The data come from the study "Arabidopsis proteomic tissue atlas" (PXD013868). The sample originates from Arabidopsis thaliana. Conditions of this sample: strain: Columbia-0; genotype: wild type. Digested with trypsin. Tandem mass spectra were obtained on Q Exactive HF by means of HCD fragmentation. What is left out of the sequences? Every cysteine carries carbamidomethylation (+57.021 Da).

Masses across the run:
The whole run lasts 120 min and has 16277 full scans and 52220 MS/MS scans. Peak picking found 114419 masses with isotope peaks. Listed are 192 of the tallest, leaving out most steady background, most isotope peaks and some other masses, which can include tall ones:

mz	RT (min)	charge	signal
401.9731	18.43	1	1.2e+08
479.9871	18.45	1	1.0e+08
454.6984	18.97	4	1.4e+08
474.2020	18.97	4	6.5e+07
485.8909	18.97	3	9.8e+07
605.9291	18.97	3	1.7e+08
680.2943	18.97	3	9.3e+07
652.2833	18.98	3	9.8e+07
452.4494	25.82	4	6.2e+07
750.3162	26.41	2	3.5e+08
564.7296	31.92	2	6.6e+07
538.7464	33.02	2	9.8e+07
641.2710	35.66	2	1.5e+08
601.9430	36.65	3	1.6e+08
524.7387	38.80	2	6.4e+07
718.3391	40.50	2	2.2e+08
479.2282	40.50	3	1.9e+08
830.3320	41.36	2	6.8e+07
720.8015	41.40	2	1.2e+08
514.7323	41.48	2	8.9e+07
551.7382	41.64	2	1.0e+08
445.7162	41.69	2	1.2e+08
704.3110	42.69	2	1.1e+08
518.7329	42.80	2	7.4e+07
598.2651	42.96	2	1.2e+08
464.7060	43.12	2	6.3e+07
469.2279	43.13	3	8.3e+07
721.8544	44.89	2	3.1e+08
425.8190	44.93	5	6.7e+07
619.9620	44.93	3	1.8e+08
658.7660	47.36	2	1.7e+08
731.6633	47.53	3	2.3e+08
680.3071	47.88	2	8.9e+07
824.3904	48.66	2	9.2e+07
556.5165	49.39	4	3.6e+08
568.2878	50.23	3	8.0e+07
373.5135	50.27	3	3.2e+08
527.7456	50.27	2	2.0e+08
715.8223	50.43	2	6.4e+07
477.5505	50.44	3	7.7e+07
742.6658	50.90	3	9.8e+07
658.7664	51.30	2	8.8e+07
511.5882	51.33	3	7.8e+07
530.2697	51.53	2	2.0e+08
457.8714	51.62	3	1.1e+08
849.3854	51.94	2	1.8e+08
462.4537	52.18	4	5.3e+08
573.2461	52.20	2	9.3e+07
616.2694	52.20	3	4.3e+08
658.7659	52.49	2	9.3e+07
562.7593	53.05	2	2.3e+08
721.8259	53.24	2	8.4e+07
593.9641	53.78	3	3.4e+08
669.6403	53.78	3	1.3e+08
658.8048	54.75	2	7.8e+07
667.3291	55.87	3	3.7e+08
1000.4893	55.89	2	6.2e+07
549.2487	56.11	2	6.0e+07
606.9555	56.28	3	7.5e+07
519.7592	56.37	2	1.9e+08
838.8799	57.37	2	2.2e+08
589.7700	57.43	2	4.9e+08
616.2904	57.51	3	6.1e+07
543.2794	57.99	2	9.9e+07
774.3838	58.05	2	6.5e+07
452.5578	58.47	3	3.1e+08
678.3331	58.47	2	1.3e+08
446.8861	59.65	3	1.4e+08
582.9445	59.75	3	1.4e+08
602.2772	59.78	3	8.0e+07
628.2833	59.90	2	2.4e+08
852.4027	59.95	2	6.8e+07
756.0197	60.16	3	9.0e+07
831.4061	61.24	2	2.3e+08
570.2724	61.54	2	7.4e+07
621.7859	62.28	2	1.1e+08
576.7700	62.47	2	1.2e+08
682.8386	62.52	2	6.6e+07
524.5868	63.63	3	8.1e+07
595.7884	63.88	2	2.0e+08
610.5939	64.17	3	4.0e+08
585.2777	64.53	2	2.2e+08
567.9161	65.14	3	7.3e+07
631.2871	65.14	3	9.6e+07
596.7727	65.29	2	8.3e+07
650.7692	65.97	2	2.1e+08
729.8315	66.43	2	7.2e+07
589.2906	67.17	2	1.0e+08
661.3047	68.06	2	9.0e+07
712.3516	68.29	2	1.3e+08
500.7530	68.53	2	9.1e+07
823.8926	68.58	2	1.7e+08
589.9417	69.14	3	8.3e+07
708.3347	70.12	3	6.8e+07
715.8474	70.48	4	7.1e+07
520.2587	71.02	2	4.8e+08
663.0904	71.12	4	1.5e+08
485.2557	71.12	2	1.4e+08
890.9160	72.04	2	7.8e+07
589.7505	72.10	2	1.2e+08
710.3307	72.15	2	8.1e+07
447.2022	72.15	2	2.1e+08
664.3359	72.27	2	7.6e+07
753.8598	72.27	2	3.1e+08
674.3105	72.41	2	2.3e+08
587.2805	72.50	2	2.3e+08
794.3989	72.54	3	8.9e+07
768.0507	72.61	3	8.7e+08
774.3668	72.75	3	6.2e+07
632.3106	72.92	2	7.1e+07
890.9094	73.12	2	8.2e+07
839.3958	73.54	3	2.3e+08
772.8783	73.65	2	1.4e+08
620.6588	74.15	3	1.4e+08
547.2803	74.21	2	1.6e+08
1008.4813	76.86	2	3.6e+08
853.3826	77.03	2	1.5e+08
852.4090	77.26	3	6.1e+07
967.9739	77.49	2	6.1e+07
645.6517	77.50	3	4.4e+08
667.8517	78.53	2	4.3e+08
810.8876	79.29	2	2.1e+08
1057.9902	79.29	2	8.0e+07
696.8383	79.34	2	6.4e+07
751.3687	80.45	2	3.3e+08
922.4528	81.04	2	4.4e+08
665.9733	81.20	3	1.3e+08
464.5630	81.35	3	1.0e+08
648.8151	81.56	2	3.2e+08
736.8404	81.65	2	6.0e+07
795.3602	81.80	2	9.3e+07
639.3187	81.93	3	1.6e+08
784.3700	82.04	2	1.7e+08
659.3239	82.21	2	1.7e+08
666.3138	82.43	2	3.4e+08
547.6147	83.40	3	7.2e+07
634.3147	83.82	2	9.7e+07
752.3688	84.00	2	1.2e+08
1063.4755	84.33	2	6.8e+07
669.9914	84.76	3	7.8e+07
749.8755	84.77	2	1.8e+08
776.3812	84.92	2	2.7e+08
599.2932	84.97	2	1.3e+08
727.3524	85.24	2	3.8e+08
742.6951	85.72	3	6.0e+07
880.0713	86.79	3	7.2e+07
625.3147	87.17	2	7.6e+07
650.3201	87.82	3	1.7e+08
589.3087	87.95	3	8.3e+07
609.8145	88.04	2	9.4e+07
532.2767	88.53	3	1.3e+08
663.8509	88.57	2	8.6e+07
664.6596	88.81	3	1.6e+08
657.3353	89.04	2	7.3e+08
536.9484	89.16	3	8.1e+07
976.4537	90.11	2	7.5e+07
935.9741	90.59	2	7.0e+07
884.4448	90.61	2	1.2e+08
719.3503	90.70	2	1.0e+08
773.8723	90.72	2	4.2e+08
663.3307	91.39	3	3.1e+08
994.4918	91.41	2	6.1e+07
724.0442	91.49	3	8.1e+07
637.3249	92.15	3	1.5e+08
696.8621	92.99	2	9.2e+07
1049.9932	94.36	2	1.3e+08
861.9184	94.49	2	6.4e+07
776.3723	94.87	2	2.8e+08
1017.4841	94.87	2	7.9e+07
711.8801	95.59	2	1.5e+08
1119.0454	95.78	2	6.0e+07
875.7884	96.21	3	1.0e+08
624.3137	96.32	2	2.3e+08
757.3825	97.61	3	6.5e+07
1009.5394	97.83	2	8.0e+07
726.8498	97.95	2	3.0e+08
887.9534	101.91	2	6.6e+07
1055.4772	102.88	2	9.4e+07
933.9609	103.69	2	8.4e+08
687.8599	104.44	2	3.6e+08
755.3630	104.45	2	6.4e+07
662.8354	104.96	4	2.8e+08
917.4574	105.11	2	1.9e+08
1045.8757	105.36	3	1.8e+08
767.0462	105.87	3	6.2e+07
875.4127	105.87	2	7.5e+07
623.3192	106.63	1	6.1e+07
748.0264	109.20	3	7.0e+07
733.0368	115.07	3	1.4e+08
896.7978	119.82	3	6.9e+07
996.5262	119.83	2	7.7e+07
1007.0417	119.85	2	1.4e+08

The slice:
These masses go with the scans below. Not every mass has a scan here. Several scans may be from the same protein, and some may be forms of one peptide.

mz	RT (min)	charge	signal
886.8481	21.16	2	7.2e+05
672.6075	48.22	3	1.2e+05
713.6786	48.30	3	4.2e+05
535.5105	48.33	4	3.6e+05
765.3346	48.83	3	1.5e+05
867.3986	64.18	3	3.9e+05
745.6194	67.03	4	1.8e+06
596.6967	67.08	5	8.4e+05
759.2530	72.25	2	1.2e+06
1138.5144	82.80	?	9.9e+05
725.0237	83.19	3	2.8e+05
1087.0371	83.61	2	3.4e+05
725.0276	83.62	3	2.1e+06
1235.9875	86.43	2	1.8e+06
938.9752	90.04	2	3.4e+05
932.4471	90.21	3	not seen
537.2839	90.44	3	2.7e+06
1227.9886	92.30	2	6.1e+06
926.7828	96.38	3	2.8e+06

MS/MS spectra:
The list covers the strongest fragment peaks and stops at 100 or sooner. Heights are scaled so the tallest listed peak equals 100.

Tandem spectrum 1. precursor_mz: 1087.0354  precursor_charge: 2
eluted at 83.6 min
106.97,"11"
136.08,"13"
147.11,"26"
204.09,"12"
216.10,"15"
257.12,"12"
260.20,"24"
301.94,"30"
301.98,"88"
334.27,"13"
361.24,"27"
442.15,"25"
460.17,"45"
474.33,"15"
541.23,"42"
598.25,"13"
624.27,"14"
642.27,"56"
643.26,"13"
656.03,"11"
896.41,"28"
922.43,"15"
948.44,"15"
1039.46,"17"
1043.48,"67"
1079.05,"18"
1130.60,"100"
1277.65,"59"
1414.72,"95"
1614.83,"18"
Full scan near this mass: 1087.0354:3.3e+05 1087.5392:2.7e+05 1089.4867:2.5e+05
Assigned peaks:
| m/z | ion |
|---|---|
| 1130.60 | y10 |
| 1414.72 | y12 |
| 1043.48 | b9 |
| 1277.65 | y11 |
| 642.27 | b6-H2O |
| 460.17 | b4 |
| 541.23 | b5-H2O |
| 896.41 | b8 |
| 361.24 | y3 |
| 147.11 | y1 |
| 442.15 | b4-H2O |
| 260.20 | y2 |
| 1614.83 | y14 |
| 948.44 | b17-H2O^2 |
| 474.33 | y4 |
| 216.10 | int. NT |
| 643.26 | b6-NH3 |
Candidates:
1. DENTVTVHFPAEEETLTIK 99%

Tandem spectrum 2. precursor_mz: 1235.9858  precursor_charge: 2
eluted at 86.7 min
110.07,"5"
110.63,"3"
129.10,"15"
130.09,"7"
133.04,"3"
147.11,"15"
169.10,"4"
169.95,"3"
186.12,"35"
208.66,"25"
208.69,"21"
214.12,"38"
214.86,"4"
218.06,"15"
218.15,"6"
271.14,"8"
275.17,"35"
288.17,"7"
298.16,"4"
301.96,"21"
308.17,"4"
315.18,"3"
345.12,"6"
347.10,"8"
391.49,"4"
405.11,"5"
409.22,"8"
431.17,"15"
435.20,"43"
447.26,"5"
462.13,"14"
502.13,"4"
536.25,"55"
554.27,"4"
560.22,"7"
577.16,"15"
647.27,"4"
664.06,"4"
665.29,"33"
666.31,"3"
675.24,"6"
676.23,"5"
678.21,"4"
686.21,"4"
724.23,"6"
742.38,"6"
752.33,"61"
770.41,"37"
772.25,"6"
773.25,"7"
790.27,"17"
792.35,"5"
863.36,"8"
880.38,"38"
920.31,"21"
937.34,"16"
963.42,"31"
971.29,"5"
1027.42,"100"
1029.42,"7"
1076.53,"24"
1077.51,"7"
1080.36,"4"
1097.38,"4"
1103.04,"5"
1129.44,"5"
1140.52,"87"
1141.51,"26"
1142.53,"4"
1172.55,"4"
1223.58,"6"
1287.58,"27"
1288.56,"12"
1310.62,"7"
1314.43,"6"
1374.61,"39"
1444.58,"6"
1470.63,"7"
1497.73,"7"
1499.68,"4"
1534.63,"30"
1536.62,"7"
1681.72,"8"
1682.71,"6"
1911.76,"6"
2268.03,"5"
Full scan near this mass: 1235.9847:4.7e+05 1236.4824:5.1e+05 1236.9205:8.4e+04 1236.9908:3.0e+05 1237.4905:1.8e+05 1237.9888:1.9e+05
Assigned peaks:
| m/z | ion |
|---|---|
| 1027.42 | y9 |
| 752.33 | y7 |
| 536.25 | y5 |
| 435.20 | y4 |
| 1374.61 | y12 |
| 214.12 | b2 |
| 880.38 | y8 |
| 275.17 | y3 |
| 186.12 | a2 |
| 665.29 | y6 |
| 963.42 | y9-CH4SO |
| 1534.63 | y13 |
| 1287.58 | y11 |
| 920.31 | b8-NH3 |
| 790.27 | b7 |
| 937.34 | b8 |
| 147.11 | y1 |
| 218.06 | int. GC |
| 431.17 | b4 |
| 129.10 | y1-H2O |
| 462.13 | int. GCED |
| 347.10 | int. GCE |
| 1681.72 | y14 |
| 271.14 | b3 |
| 863.36 | y8-NH3 |
| 773.25 | b7-NH3 |
| 560.22 | b5 |
| 1470.63 | y13-CH4SO |
| 130.09 | y1-NH3 |
| 675.24 | b6 |
| 772.25 | b7-H2O |
| 218.15 | y2 |
| 1911.76 | y16 |
| 1223.58 | y11-CH4SO |
| 1314.43 | b11-NH3 |
| 405.11 | int. CED |
| 1129.44 | y19^2 |
| 647.27 | y6-H2O |
| 1097.38 | b9 |
| 133.04 | imm(C(cam)) |
Candidates:
1. NVGCEDDFCSFIM(+15.99)QSETCGAK 99%

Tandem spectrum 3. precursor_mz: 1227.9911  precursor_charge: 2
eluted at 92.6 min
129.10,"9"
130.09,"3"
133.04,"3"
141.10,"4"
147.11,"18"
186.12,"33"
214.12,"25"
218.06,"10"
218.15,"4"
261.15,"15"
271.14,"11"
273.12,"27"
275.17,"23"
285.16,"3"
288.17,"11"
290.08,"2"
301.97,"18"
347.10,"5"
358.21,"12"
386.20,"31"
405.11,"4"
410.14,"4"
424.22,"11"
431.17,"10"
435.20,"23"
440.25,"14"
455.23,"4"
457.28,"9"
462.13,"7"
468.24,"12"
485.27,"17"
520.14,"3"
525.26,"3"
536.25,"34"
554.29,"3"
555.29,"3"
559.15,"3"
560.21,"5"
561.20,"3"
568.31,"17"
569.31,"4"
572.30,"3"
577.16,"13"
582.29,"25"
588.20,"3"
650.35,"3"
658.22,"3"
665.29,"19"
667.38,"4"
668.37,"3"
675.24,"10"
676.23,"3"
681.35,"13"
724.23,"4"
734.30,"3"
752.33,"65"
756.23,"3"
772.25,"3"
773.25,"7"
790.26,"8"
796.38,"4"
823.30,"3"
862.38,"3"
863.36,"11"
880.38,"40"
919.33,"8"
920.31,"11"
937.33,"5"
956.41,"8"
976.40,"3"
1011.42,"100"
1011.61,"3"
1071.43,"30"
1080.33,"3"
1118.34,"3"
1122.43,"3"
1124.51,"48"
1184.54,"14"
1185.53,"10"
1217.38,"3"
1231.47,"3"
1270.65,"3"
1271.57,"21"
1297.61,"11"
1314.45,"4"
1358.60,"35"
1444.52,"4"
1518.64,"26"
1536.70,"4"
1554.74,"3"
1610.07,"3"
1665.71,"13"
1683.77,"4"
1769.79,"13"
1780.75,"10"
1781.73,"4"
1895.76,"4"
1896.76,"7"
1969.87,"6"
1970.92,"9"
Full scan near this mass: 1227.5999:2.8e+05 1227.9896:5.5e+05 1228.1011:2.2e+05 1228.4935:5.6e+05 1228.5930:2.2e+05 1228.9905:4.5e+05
Against scan 2, this peptide measures about 15.99 Da lighter. The peaks in common include that scan's y1, y2, y3, y4, y5, y6, y7 and y8. Shifted by that mass: that scan's y9 to 1011.42, y11 to 1271.57, y12 to 1358.60, y13 to 1518.64, y14 to 1665.71.
Assigned peaks:
| m/z | ion |
|---|---|
| 1011.42 | y9 |
| 752.33 | y7 |
| 1124.51 | y10 |
| 880.38 | y8 |
| 1358.60 | y12 |
| 536.25 | y5 |
| 186.12 | a2 |
| 1518.64 | y13 |
| 214.12 | b2 |
| 275.17 | y3 |
| 435.20 | y4 |
| 1271.57 | y11 |
| 665.29 | y6 |
| 147.11 | y1 |
| 1665.71 | y14 |
| 863.36 | y8-NH3 |
| 920.31 | b8-NH3 |
| 271.14 | b3 |
| 431.17 | b4 |
| 218.06 | int. GC |
| 675.24 | b6 |
| 129.10 | y1-H2O |
| 919.33 | b8-H2O |
| 462.13 | int. GCED |
| 1896.76 | y16 iso1 |
| 773.25 | b7-NH3 |
| 347.10 | int. GCE |
| 560.21 | b5 |
| 937.33 | b8 |
| 405.11 | int. CED |
| 1314.45 | b11-NH3 |
| 1895.76 | y16 |
| 218.15 | y2 |
| 1080.33 | b9-NH3 |
| 772.25 | b7-H2O |
| 133.04 | imm(C(cam)) |
| 520.14 | int. CEDD |
| 658.22 | b6-NH3 |
| 130.09 | y1-NH3 |
| 290.08 | int. CE |
Candidates:
1. NVGCEDDFCSFIMQSETCGAK 99%
Probable co-eluting peptide: TGNLVSLSEQQLIDCDVGTYNK, charge 2, m/z 1227.60; its peaks: y2 261.15, b3 273.12, b4 386.20, y3 424.22, b5 485.27, y4 525.26, y5 582.29, y6 681.35, y7 796.38, y8 956.41, y9 1071.43, y11 1297.61, y15 1769.79

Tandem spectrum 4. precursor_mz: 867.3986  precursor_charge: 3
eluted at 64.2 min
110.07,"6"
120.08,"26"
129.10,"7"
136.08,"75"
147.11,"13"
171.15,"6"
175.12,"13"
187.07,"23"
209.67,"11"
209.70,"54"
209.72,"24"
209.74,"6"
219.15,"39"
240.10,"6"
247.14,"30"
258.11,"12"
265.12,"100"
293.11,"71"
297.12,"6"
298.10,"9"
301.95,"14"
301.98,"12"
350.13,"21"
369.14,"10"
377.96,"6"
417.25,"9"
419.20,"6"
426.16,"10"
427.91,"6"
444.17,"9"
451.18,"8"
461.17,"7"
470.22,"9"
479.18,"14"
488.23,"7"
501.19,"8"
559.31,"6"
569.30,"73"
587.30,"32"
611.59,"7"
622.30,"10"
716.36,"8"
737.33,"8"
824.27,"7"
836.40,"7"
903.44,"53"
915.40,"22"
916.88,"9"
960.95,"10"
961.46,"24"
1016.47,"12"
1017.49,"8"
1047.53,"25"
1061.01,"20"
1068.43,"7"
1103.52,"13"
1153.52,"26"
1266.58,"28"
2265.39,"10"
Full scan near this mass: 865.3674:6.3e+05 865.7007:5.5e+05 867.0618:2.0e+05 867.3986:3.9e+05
Assigned peaks:
| m/z | ion |
|---|---|
| 265.12 | a2 |
| 136.08 | imm(Y) |
| 293.11 | b2 |
| 903.44 | y17^2 |
| 1266.58 | y12 |
| 1153.52 | y22^2 |
| 187.07 | int. EG |
| 350.13 | b3 |
| 479.18 | b4 |
| 175.12 | y1 |
| 1103.52 | y11 |
| 258.11 | int. GEA |
| 1016.47 | y10 |
| 960.95 | y18^2 |
| 417.25 | y3 |
| 444.17 | int. EAQD |
| 451.18 | a4 |
| 461.17 | b4-H2O |
| 240.10 | int. GEA-H2O |
Candidates:
1. YEGEAQDPESLIYSGQGGNADKNR via the M+2 peak 90%

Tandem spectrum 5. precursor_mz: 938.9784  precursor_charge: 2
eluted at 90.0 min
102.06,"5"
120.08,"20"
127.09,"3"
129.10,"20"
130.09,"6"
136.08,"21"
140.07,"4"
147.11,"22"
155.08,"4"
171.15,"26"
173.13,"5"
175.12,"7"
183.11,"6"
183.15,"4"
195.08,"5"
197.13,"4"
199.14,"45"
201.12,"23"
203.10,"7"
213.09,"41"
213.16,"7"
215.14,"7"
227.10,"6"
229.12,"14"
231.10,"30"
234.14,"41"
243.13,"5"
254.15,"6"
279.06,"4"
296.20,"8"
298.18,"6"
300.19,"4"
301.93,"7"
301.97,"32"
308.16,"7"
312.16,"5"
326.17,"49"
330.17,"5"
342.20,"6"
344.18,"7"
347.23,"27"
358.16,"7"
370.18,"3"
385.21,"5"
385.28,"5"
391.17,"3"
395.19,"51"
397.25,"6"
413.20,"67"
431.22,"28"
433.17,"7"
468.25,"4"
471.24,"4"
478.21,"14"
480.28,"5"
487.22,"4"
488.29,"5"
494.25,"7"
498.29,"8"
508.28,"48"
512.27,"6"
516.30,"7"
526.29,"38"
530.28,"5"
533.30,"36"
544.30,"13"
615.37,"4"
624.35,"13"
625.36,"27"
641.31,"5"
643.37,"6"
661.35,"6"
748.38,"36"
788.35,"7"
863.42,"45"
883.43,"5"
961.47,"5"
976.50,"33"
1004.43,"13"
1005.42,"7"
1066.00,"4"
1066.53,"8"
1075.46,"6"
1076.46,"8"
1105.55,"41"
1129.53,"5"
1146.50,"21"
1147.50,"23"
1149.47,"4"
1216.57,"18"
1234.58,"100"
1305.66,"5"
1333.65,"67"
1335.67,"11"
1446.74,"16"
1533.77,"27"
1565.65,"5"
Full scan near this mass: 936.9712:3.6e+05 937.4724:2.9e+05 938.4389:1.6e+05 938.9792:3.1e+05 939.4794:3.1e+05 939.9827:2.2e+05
Assigned peaks:
| m/z | ion |
|---|---|
| 1234.58 | y11 |
| 413.20 | b4-H2O |
| 1333.65 | y12 |
| 326.17 | b3-H2O |
| 863.42 | y8 |
| 213.09 | b2-H2O |
| 1105.55 | y10 |
| 234.14 | y2 |
| 526.29 | b5-H2O |
| 533.30 | y5 |
| 748.38 | y7 |
| 976.50 | y9 |
| 231.10 | b2 |
| 431.22 | b4 |
| 1533.77 | y14 |
| 625.36 | b6-H2O |
| 347.23 | y3 |
| 201.12 | int. IS |
| 147.11 | y1 |
| 129.10 | y1-H2O |
| 1216.57 | b11 |
| 1446.74 | y13 |
| 229.12 | int. VE |
| 544.30 | b5 |
| 213.16 | int. LV |
| 344.18 | b3 |
| 358.16 | int. VEE |
| 516.30 | a5 |
| 203.10 | a2 |
| 215.14 | int. TI |
| 643.37 | b6 |
| 183.11 | int. IS-H2O |
| 661.35 | y6 |
| 130.09 | y1-NH3 |
| 243.13 | int. EL |
| 312.16 | int. EIS-H2O |
| 173.13 | int. IS-CO |
| 330.17 | int. EIS |
| 883.43 | b8-H2O |
| 102.06 | a1 |
| 300.19 | int. SLV |
| 471.24 | int. LVEE |
| 615.37 | a6 |
| 197.13 | int. TI-H2O |
Candidates:
1. ETISLVEELDSQGEISK 90%

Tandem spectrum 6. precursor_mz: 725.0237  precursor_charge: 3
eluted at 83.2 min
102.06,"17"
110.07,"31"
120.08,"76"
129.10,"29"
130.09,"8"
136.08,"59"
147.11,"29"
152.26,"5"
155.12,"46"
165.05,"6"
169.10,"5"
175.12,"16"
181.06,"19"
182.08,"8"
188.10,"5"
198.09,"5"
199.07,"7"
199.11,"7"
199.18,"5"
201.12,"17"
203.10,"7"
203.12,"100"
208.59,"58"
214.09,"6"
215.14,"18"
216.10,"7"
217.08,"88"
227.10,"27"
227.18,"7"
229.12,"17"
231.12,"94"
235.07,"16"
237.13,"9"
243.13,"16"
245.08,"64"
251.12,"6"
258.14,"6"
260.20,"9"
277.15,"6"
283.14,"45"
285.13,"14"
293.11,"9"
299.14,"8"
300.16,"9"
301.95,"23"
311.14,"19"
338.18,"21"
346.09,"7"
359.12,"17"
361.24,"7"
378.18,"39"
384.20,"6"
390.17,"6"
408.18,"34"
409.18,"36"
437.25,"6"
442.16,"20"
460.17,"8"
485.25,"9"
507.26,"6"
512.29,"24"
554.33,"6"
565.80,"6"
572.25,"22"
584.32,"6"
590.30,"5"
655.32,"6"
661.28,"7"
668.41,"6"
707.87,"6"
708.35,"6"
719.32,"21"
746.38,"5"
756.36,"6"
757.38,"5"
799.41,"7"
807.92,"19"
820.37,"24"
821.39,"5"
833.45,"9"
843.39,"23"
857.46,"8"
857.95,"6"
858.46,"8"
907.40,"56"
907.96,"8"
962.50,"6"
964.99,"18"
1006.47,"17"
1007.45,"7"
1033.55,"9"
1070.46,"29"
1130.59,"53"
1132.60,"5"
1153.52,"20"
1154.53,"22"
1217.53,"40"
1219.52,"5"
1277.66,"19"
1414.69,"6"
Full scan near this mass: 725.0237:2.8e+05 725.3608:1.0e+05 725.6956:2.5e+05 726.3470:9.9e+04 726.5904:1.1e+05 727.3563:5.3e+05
The same neutral mass as scan 1, in a different charge state and at about the same time. Recurring here: that scan's b4, y1, y2, y3, y10 and y11.
Assigned peaks:
| m/z | ion |
|---|---|
| 217.08 | a2 |
| 120.08 | imm(F) |
| 245.08 | b2 |
| 1130.59 | y10 |
| 110.07 | imm(H) |
| 129.10 | y1-H2O |
| 147.11 | y1 |
| 338.18 | int. TVH |
| 442.16 | b4-H2O |
| 807.92 | y14^2 |
| 1277.66 | y11 |
| 964.99 | y17^2 |
| 359.12 | b3 |
| 102.06 | imm(E) |
| 1033.55 | y9 |
| 485.25 | int. TVHF |
| 833.45 | y7 |
| 260.20 | y2 |
| 907.96 | y16^2 |
| 130.09 | y1-NH3 |
| 857.46 | y15^2 |
| 460.17 | b4 |
| 361.24 | y3 |
| 799.41 | y14-NH3^2 |
| 565.80 | y10^2 |
| 707.87 | y12^2 |
| 962.50 | y8 |
| 384.20 | int. VHF |
| 437.25 | int. VTVH |
Candidates:
1. DENTVTVHFPAEEETLTIK 99%

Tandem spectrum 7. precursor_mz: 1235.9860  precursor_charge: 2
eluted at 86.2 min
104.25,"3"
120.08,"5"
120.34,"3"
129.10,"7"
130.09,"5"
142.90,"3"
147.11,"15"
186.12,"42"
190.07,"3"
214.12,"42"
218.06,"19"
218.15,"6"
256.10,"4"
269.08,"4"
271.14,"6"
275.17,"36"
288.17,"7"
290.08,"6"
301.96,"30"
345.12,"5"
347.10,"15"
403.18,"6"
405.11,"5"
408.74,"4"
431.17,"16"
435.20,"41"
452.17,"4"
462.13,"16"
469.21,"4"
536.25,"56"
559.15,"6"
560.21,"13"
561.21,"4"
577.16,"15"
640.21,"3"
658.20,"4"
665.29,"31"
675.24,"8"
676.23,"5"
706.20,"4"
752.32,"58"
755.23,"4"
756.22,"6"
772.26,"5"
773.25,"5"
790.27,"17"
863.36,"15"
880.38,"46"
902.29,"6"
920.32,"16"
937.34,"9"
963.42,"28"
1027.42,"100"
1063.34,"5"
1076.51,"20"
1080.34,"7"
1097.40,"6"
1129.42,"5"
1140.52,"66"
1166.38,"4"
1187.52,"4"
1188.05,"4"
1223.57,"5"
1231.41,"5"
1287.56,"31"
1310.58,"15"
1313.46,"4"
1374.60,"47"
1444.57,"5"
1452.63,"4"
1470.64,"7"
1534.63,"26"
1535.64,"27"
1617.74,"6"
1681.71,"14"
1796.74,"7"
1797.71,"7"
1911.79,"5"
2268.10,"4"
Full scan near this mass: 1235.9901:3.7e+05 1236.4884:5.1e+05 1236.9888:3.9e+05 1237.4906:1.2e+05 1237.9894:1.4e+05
The same precursor as scan 2. Recurring here: scan 2's y6, y7, y8, y9, y12, y13, y14 and y19^2.
Assigned peaks:
| m/z | ion |
|---|---|
| 1027.42 | y9 |
| 752.32 | y7 |
| 536.25 | y5 |
| 1374.60 | y12 |
| 880.38 | y8 |
| 186.12 | a2 |
| 214.12 | b2 |
| 435.20 | y4 |
| 275.17 | y3 |
| 665.29 | y6 |
| 963.42 | y9-CH4SO |
| 1535.64 | y13 iso1 |
| 1534.63 | y13 |
| 1076.51 | y10-CH4SO |
| 218.06 | int. GC |
| 790.27 | b7 |
| 431.17 | b4 |
| 462.13 | int. GCED |
| 863.36 | y8-NH3 |
| 147.11 | y1 |
| 347.10 | int. GCE |
| 1681.71 | y14 |
| 560.21 | b5 |
| 937.34 | b8 |
| 675.24 | b6 |
| 1796.74 | y15 |
| 1080.34 | b9-NH3 |
| 129.10 | y1-H2O |
| 1470.64 | y13-CH4SO |
| 218.15 | y2 |
| 271.14 | b3 |
| 290.08 | int. CE |
| 403.18 | a4 |
| 120.08 | imm(F) |
| 773.25 | b7-NH3 |
| 130.09 | y1-NH3 |
| 1129.42 | y19^2 |
| 772.26 | b7-H2O |
| 1223.57 | y11-CH4SO |
| 405.11 | int. CED |
| 1313.46 | b11-H2O |
| 190.07 | int. GC-CO |
Candidates:
1. NVGCEDDFCSFIM(+15.99)QSETCGAK 99%

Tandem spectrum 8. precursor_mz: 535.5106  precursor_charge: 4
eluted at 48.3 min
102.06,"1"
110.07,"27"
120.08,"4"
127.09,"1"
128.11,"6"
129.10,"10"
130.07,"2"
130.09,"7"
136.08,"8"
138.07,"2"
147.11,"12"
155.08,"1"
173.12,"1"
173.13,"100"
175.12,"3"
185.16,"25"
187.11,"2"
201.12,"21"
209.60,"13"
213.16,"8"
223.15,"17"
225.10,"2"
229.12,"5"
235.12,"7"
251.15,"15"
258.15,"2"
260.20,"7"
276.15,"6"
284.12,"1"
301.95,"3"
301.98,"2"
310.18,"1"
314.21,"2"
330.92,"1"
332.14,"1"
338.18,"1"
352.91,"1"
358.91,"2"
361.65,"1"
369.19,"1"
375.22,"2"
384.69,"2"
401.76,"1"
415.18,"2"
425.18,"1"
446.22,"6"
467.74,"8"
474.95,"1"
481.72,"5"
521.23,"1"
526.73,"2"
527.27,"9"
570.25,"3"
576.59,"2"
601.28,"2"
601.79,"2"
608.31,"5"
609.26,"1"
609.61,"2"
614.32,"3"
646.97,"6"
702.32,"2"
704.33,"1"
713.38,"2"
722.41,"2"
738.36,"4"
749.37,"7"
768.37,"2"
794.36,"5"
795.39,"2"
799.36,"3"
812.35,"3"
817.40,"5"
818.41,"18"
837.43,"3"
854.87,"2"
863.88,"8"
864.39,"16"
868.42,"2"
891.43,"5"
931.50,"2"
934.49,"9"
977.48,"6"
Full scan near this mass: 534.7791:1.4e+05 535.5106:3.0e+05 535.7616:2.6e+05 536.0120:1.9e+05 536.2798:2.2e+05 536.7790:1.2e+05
Assigned peaks:
| m/z | ion |
|---|---|
| 173.13 | a2 |
| 110.07 | imm(H) |
| 185.16 | int. LV-CO |
| 201.12 | b2 |
| 223.15 | int. HI-CO |
| 864.39 | y8 |
| 251.15 | int. HI |
| 147.11 | y1 |
| 129.10 | y1-H2O |
| 863.88 | y16^2 |
| 213.16 | int. LV |
| 749.37 | y7 |
| 130.09 | y1-NH3 |
| 276.15 | y2 |
| 646.97 | y18^3 |
| 977.48 | y9 |
| 229.12 | int. VE |
| 799.36 | y15^2 |
| 702.32 | y13^2 |
| 375.22 | y3 |
| 601.28 | y11^2 |
| 314.21 | b3 |
| 225.10 | int. HS |
| 854.87 | y16-H2O^2 |
| 258.15 | y2-H2O |
| 102.06 | imm(E) |
Candidates:
1. SILVEGHSDSHIDSASEVEK 99%

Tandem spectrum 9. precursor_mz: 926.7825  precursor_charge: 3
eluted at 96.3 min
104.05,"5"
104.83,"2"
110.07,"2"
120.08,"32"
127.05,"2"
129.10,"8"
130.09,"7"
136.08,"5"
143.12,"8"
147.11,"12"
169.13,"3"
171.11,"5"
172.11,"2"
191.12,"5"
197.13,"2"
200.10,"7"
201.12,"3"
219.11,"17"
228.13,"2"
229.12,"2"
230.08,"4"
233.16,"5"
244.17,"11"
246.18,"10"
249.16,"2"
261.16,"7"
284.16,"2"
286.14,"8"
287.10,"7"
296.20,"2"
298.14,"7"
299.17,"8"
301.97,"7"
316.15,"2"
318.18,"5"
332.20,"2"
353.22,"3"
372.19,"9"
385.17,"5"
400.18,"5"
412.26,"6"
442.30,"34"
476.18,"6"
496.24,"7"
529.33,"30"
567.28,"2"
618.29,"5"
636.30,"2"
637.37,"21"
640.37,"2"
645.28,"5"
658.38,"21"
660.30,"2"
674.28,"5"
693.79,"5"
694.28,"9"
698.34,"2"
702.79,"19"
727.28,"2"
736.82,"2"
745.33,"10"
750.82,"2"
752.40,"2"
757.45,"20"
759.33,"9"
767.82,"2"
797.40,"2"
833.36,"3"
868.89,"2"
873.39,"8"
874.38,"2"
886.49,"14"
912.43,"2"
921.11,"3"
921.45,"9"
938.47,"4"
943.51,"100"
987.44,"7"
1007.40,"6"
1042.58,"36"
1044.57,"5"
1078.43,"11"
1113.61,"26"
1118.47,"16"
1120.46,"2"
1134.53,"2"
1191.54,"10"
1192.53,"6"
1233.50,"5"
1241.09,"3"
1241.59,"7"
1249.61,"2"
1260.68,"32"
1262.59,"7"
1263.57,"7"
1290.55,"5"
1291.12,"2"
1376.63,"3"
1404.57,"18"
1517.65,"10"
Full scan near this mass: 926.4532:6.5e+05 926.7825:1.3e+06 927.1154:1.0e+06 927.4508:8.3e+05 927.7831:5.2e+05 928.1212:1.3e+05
Assigned peaks:
| m/z | ion |
|---|---|
| 943.51 | y9 |
| 1042.58 | y10 |
| 442.30 | y4 |
| 1260.68 | y12 |
| 120.08 | imm(F) |
| 529.33 | y5 |
| 1113.61 | y11 |
| 658.38 | y6 |
| 757.45 | y7 |
| 702.79 | b13^2 |
| 1404.57 | b13 |
| 219.11 | int. FA |
| 1118.47 | b9 |
| 886.49 | y8 |
| 147.11 | y1 |
| 246.18 | y2 |
| 1517.65 | b14 |
| 694.28 | b13-NH3^2 |
| 759.33 | b14^2 |
| 129.10 | y1-H2O |
| 873.39 | b7 |
| 143.12 | int. GI-CO |
| 286.14 | int. VGE |
| 987.44 | b8 |
| 287.10 | int. N(+0.98)GGG |
| 298.14 | int. VES-H2O |
| 130.09 | y1-NH3 |
| 261.16 | b2 |
| 233.16 | a2 |
| 674.28 | b12^2 |
| 191.12 | int. FA-CO |
| 1233.50 | b10 |
| 318.18 | int. GIF |
| 104.05 | imm(M) |
| 171.11 | int. GI |
| 230.08 | int. DN |
| 201.12 | int. LD-CO |
| 169.13 | int. PV-CO |
| 229.12 | int. LD |
| 284.16 | int. SPV |
| 197.13 | int. PV |
| 640.37 | y6-H2O |
| 316.15 | int. VES |
| 332.20 | int. IFA |
| 296.20 | int. PVV |
| 750.82 | b14-NH3^2 |
| 228.13 | int. GGI |
| 110.07 | imm(H) |
Candidates:
1. IFSHCLDNMN(+0.98)GGGIFAVGEVESPVVK via the M+1 peak 90%

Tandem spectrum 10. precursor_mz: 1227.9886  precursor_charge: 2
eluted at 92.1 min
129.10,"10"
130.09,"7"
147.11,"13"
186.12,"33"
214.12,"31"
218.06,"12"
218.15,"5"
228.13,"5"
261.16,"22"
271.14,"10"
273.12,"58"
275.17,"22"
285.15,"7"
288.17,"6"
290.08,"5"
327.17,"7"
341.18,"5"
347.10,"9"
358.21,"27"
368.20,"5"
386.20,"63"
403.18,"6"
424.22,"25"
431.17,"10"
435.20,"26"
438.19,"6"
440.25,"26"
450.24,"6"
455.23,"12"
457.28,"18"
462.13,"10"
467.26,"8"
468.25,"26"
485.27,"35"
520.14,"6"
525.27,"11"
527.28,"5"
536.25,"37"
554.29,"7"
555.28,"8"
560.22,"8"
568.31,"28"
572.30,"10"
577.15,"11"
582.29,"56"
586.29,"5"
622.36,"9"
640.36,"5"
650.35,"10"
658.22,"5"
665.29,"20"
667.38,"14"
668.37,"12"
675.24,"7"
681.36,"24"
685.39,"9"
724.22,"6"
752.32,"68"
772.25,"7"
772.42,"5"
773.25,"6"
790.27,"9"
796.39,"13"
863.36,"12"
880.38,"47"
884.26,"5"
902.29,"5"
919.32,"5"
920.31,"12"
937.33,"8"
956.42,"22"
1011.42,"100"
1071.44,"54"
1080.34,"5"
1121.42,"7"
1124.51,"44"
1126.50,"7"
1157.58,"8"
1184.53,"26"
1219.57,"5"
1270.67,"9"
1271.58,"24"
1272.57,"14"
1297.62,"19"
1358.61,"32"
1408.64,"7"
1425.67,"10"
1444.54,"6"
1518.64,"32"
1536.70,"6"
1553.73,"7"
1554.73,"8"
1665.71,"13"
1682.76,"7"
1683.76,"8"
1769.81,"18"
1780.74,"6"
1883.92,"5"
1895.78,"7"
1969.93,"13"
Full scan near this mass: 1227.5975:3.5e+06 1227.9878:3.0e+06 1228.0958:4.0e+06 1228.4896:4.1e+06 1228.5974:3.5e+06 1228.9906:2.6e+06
The same precursor as scan 3. The peaks in common include that scan's y8, y9, y10, y11, y12, y13, y14 and y16.
Assigned peaks:
| m/z | ion |
|---|---|
| 1011.42 | y9 |
| 752.32 | y7 |
| 880.38 | y8 |
| 1124.51 | y10 |
| 536.25 | y5 |
| 186.12 | a2 |
| 1358.61 | y12 |
| 1518.64 | y13 |
| 214.12 | b2 |
| 435.20 | y4 |
| 1271.58 | y11 |
| 275.17 | y3 |
| 665.29 | y6 |
| 1665.71 | y14 |
| 147.11 | y1 |
| 863.36 | y8-NH3 |
| 920.31 | b8-NH3 |
| 218.06 | int. GC |
| 129.10 | y1-H2O |
| 271.14 | b3 |
| 431.17 | b4 |
| 462.13 | int. GCED |
| 790.27 | b7 |
| 347.10 | int. GCE |
| 560.22 | b5 |
| 937.33 | b8 |
| 675.24 | b6 |
| 1895.78 | y16 |
| 772.25 | b7-H2O |
| 130.09 | y1-NH3 |
| 1444.54 | b12 |
| 520.14 | int. CEDD |
| 773.25 | b7-NH3 |
| 1780.74 | y15 |
| 403.18 | a4 |
| 1080.34 | b9-NH3 |
| 658.22 | b6-NH3 |
| 919.32 | b8-H2O |
| 290.08 | int. CE |
| 218.15 | y2 |
Candidates:
1. NVGCEDDFCSFIMQSETCGAK 99%

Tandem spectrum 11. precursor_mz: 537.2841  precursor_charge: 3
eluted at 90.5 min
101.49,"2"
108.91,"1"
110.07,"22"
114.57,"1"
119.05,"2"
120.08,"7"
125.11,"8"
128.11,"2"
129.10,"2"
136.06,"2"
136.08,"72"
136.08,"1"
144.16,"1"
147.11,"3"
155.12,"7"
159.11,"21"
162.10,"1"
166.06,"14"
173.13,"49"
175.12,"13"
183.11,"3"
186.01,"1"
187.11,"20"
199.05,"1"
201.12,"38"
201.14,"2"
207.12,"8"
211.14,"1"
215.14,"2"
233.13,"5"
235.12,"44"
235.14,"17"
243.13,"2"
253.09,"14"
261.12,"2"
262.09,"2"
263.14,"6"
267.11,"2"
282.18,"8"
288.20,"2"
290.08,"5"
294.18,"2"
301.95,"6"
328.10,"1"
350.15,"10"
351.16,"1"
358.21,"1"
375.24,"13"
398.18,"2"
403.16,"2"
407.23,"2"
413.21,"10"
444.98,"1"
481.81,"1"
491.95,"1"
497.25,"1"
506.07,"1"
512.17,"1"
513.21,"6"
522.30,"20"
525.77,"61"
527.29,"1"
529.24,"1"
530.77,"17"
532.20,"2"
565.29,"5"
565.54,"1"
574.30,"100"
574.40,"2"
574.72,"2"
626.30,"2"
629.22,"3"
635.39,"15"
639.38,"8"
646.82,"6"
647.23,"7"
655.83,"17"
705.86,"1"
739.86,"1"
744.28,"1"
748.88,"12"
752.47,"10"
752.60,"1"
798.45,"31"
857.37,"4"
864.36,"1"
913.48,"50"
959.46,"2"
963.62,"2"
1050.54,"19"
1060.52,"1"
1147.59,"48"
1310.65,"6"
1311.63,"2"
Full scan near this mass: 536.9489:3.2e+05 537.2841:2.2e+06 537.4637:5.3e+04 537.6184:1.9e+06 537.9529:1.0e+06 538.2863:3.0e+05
Assigned peaks:
| m/z | ion |
|---|---|
| 574.30 | y9^2 |
| 136.08 | imm(Y) |
| 525.77 | y8^2 |
| 913.48 | y7 |
| 173.13 | a2 |
| 1147.59 | y9 |
| 235.12 | int. PH |
| 201.12 | b2 |
| 798.45 | y6 |
| 110.07 | imm(H) |
| 159.11 | int. SV-CO |
| 522.30 | y4 |
| 187.11 | int. SV |
| 1050.54 | y8 |
| 235.14 | int. VY-CO |
| 655.83 | y10^2 |
| 635.39 | y5 |
| 253.09 | int. HD |
| 375.24 | y3 |
| 175.12 | y1 |
| 748.88 | y12^2 |
| 350.15 | int. PHD |
| 282.18 | b3-H2O |
| 207.12 | int. PH-CO |
| 120.08 | imm(F) |
| 646.82 | y10-H2O^2 |
| 513.21 | int. YPHD |
| 263.14 | int. VY |
| 1310.65 | y10 |
| 565.29 | y9-H2O^2 |
| 233.13 | int. YP-CO |
| 183.11 | b2-H2O |
| 288.20 | y2 |
| 398.18 | int. YPH |
| 626.30 | int. PHDYL |
| 261.12 | int. YP |
| 358.21 | y3-NH3 |
| 497.25 | int. VYPH |
Candidates:
1. LSVYPHDYLFSLR 99%

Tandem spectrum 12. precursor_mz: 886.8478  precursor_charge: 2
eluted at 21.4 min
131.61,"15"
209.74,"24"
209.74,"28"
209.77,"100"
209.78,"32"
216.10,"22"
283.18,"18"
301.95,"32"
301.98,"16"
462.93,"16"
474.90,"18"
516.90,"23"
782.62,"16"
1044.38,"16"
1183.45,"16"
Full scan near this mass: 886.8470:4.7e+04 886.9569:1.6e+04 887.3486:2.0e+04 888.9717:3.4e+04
Assigned peaks:
| m/z | ion |
|---|---|
| 216.10 | b2 |
| 1183.45 | y10 |
Candidates:
1. NTTASDM(+15.99)ESDESAENR 60%

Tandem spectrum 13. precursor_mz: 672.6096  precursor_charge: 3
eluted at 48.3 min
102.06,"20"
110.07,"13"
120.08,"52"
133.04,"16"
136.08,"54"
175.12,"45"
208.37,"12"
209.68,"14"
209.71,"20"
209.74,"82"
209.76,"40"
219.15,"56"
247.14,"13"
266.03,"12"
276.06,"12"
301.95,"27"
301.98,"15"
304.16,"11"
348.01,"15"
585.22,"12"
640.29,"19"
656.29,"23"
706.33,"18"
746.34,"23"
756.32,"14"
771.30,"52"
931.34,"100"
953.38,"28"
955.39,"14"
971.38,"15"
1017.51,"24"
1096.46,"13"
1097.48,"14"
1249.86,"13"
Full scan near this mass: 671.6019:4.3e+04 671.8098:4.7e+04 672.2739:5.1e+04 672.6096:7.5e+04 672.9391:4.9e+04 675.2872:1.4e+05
Assigned peaks:
| m/z | ion |
|---|---|
| 931.34 | y7 |
| 136.08 | imm(Y) |
| 771.30 | y6 |
| 175.12 | y1 |
| 953.38 | b8-H2O |
| 656.29 | y5 |
| 102.06 | imm(E) |
| 640.29 | b5 |
| 133.04 | imm(C(cam)) |
| 971.38 | b8 |
| 110.07 | imm(H) |
Candidates:
1. HM(+15.99)QINDESLCDSCYAR via the M+1 peak 90%

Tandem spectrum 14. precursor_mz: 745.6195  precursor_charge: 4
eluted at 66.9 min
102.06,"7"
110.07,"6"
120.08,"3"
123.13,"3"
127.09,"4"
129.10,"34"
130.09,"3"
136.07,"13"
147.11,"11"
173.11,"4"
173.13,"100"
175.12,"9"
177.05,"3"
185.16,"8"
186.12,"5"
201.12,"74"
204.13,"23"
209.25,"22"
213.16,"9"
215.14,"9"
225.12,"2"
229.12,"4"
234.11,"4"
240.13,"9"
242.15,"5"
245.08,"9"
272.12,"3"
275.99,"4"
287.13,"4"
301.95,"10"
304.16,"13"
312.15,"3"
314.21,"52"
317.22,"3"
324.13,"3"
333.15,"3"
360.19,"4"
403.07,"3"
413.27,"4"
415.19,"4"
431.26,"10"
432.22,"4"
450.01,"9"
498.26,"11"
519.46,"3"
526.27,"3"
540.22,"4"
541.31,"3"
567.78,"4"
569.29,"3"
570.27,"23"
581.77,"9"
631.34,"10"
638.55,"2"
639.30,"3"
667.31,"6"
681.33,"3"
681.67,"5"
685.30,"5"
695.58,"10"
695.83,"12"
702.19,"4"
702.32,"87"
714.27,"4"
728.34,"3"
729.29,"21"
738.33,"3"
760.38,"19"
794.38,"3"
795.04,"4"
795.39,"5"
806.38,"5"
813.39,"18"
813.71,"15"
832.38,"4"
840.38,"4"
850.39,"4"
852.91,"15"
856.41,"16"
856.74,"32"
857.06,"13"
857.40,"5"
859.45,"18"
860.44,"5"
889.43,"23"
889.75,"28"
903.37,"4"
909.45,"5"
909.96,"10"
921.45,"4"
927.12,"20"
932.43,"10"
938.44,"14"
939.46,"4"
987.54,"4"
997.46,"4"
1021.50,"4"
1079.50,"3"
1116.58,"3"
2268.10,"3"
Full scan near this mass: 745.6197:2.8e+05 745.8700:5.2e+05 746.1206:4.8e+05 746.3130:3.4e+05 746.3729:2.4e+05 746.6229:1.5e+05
Relative to scan 8, this peptide measures about 840.44 Da heavier. Recurring here: scan 8's b2, b3 and y1. Moved by the same mass, divided by the ion's charge: scan 8's y2 to 1116.58 (y10 here), y11^2 to 1021.50 (y19^2 here), y18^3 to 927.12 (y26^3 here).
Assigned peaks:
| m/z | ion |
|---|---|
| 173.13 | a2 |
| 201.12 | b2 |
| 314.21 | b3 |
| 129.10 | y1-H2O |
| 856.74 | y24^3 iso1 |
| 204.13 | y2 |
| 889.43 | y25^3 |
| 927.12 | y26^3 |
| 760.38 | y7 |
| 859.45 | y8 |
| 813.39 | y23^3 |
| 856.41 | y24^3 |
| 852.91 | y16^2 |
| 938.44 | b9 |
| 695.83 | b13^2 |
| 147.11 | y1 |
| 431.26 | y4 |
| 695.58 | y26^4 |
| 631.34 | y6 |
| 932.43 | b18^2 |
| 213.16 | int. LV |
| 581.77 | b11^2 |
| 185.16 | int. LV-CO |
| 102.06 | imm(E) |
| 110.07 | imm(H) |
| 909.45 | y17^2 |
| 795.39 | y15^2 |
| 186.12 | y2-H2O |
| 229.12 | int. VE |
| 1021.50 | y19^2 |
| 413.27 | b4 |
| 850.39 | b24^3 |
| 987.54 | y9 |
| 1116.58 | y10 |
| 130.09 | y1-NH3 |
| 794.38 | y22^3 |
| 317.22 | y3 |
| 681.33 | y19^3 |
| 324.13 | int. EGH |
Candidates:
1. SILVEGHSDSHIDSASEVEKVEAENIGK 99%

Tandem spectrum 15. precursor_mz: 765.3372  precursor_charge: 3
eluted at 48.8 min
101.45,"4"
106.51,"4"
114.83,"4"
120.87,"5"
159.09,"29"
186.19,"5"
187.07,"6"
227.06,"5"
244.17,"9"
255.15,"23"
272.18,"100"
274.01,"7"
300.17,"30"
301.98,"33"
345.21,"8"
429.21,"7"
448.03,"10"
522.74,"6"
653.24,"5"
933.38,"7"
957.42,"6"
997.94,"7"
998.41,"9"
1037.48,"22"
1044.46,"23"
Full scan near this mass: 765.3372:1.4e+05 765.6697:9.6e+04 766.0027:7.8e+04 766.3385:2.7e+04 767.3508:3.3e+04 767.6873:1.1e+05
Assigned peaks:
| m/z | ion |
|---|---|
| 272.18 | a2 |
| 300.17 | b2 |
| 159.09 | imm(W) |
| 1044.46 | y10 |
| 244.17 | y2 |
| 345.21 | y3 |
| 429.21 | b3 |
| 933.38 | y18^2 |
| 957.42 | y9 |
Candidates:
1. WIECSSSGETISSSHEGDTPK 90%

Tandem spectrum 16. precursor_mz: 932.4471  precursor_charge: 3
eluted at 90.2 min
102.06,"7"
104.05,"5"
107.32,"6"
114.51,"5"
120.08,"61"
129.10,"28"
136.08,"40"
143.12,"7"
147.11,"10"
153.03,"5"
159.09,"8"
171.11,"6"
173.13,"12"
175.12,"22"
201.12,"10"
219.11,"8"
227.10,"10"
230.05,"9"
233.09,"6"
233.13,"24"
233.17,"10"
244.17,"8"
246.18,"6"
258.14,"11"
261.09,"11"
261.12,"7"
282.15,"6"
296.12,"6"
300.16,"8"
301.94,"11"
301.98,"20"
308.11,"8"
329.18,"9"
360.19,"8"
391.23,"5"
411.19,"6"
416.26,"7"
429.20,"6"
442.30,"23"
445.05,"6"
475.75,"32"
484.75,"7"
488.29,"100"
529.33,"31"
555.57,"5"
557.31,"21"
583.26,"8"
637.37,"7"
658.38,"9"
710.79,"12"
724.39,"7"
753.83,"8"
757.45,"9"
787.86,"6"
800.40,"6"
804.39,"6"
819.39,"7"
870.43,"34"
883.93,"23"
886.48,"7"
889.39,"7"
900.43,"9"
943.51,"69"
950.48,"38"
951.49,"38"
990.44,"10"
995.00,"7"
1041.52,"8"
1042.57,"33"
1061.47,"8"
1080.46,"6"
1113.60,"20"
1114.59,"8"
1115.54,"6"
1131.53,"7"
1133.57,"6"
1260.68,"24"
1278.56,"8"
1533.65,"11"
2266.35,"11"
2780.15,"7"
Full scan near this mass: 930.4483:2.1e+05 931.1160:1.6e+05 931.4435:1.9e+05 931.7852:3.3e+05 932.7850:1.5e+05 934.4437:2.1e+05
Assigned peaks:
| m/z | ion |
|---|---|
| 943.51 | y9 |
| 120.08 | imm(F) |
| 1042.57 | y10 |
| 529.33 | y5 |
| 129.10 | y1-H2O |
| 1260.68 | y12 |
| 442.30 | y4 |
| 557.31 | y11^2 |
| 1113.60 | y11 |
| 710.79 | b13^2 |
| 173.13 | y3^2 |
| 1533.65 | b14 |
| 233.17 | a2 |
| 147.11 | y1 |
| 757.45 | y7 |
| 658.38 | y6 |
| 102.06 | imm(E) |
| 886.48 | y8 |
| 246.18 | y2 |
| 104.05 | imm(M) |
Candidates:
1. IFSHCLDNM(+15.99)N(+0.98)GGGIFAVGEVESPVVK via the M+2 peak 80%
2. IFSHCLDN(+0.98)M(+15.99)NGGGIFAVGEVESPVVK via the M+2 peak 10%

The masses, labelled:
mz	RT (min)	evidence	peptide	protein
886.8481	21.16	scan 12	NTTASDM(+15.99)ESDESAENR (uncertain)	SWO1, if the peptide is right
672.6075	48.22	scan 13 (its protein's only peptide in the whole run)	HM(+15.99)QINDESLCDSCYAR via the M+1 peak	VPS3 (rests on one peptide)
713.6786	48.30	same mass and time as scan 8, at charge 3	SILVEGHSDSHIDSASEVEK	SWO1
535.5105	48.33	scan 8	SILVEGHSDSHIDSASEVEK	SWO1
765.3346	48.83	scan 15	WIECSSSGETISSSHEGDTPK	SWO1
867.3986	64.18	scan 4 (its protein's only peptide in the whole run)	YEGEAQDPESLIYSGQGGNADKNR via the M+2 peak	SUVH3 (rests on one peptide)
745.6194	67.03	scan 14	SILVEGHSDSHIDSASEVEKVEAENIGK	SWO1
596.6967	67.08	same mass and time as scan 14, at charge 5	SILVEGHSDSHIDSASEVEKVEAENIGK	SWO1
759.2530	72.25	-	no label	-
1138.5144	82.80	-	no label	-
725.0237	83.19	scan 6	DENTVTVHFPAEEETLTIK	SWO1
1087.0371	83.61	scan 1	DENTVTVHFPAEEETLTIK	SWO1
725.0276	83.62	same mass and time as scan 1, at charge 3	DENTVTVHFPAEEETLTIK	SWO1
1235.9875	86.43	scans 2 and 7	NVGCEDDFCSFIM(+15.99)QSETCGAK	A36
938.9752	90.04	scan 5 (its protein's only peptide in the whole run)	ETISLVEELDSQGEISK	VPS3 (rests on one peptide)
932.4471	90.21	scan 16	IFSHCLDNM(+15.99)N(+0.98)GGGIFAVGEVESPVVK via the M+2 peak (uncertain)	A36
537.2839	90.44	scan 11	LSVYPHDYLFSLR	A36
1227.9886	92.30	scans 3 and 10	NVGCEDDFCSFIMQSETCGAK	A36
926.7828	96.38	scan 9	IFSHCLDNMN(+0.98)GGGIFAVGEVESPVVK via the M+1 peak	A36

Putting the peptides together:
- Scans 1, 6, 8, 14 and 15: 4 peptides of Protein SWOLLEN 1 (SWO1, F4JP43). These scans cover residues 302-329, 1690-1708 and 1723-1743 of its 2037 residues. Scan 12 may belong here too.
- Scans 2, 3, 7, 9, 10, 11 and 16: 3 peptides of Aspartic proteinase 36 (A36, Q4V3D2). These scans cover residues 135-155, 242-267 and 371-383 of its 482 residues.
- Scans 5 and 13: 2 peptides of Vacuolar sorting protein 3 (VPS3, F4I312). These scans cover residues 378-394 and 921-936 of its 984 residues.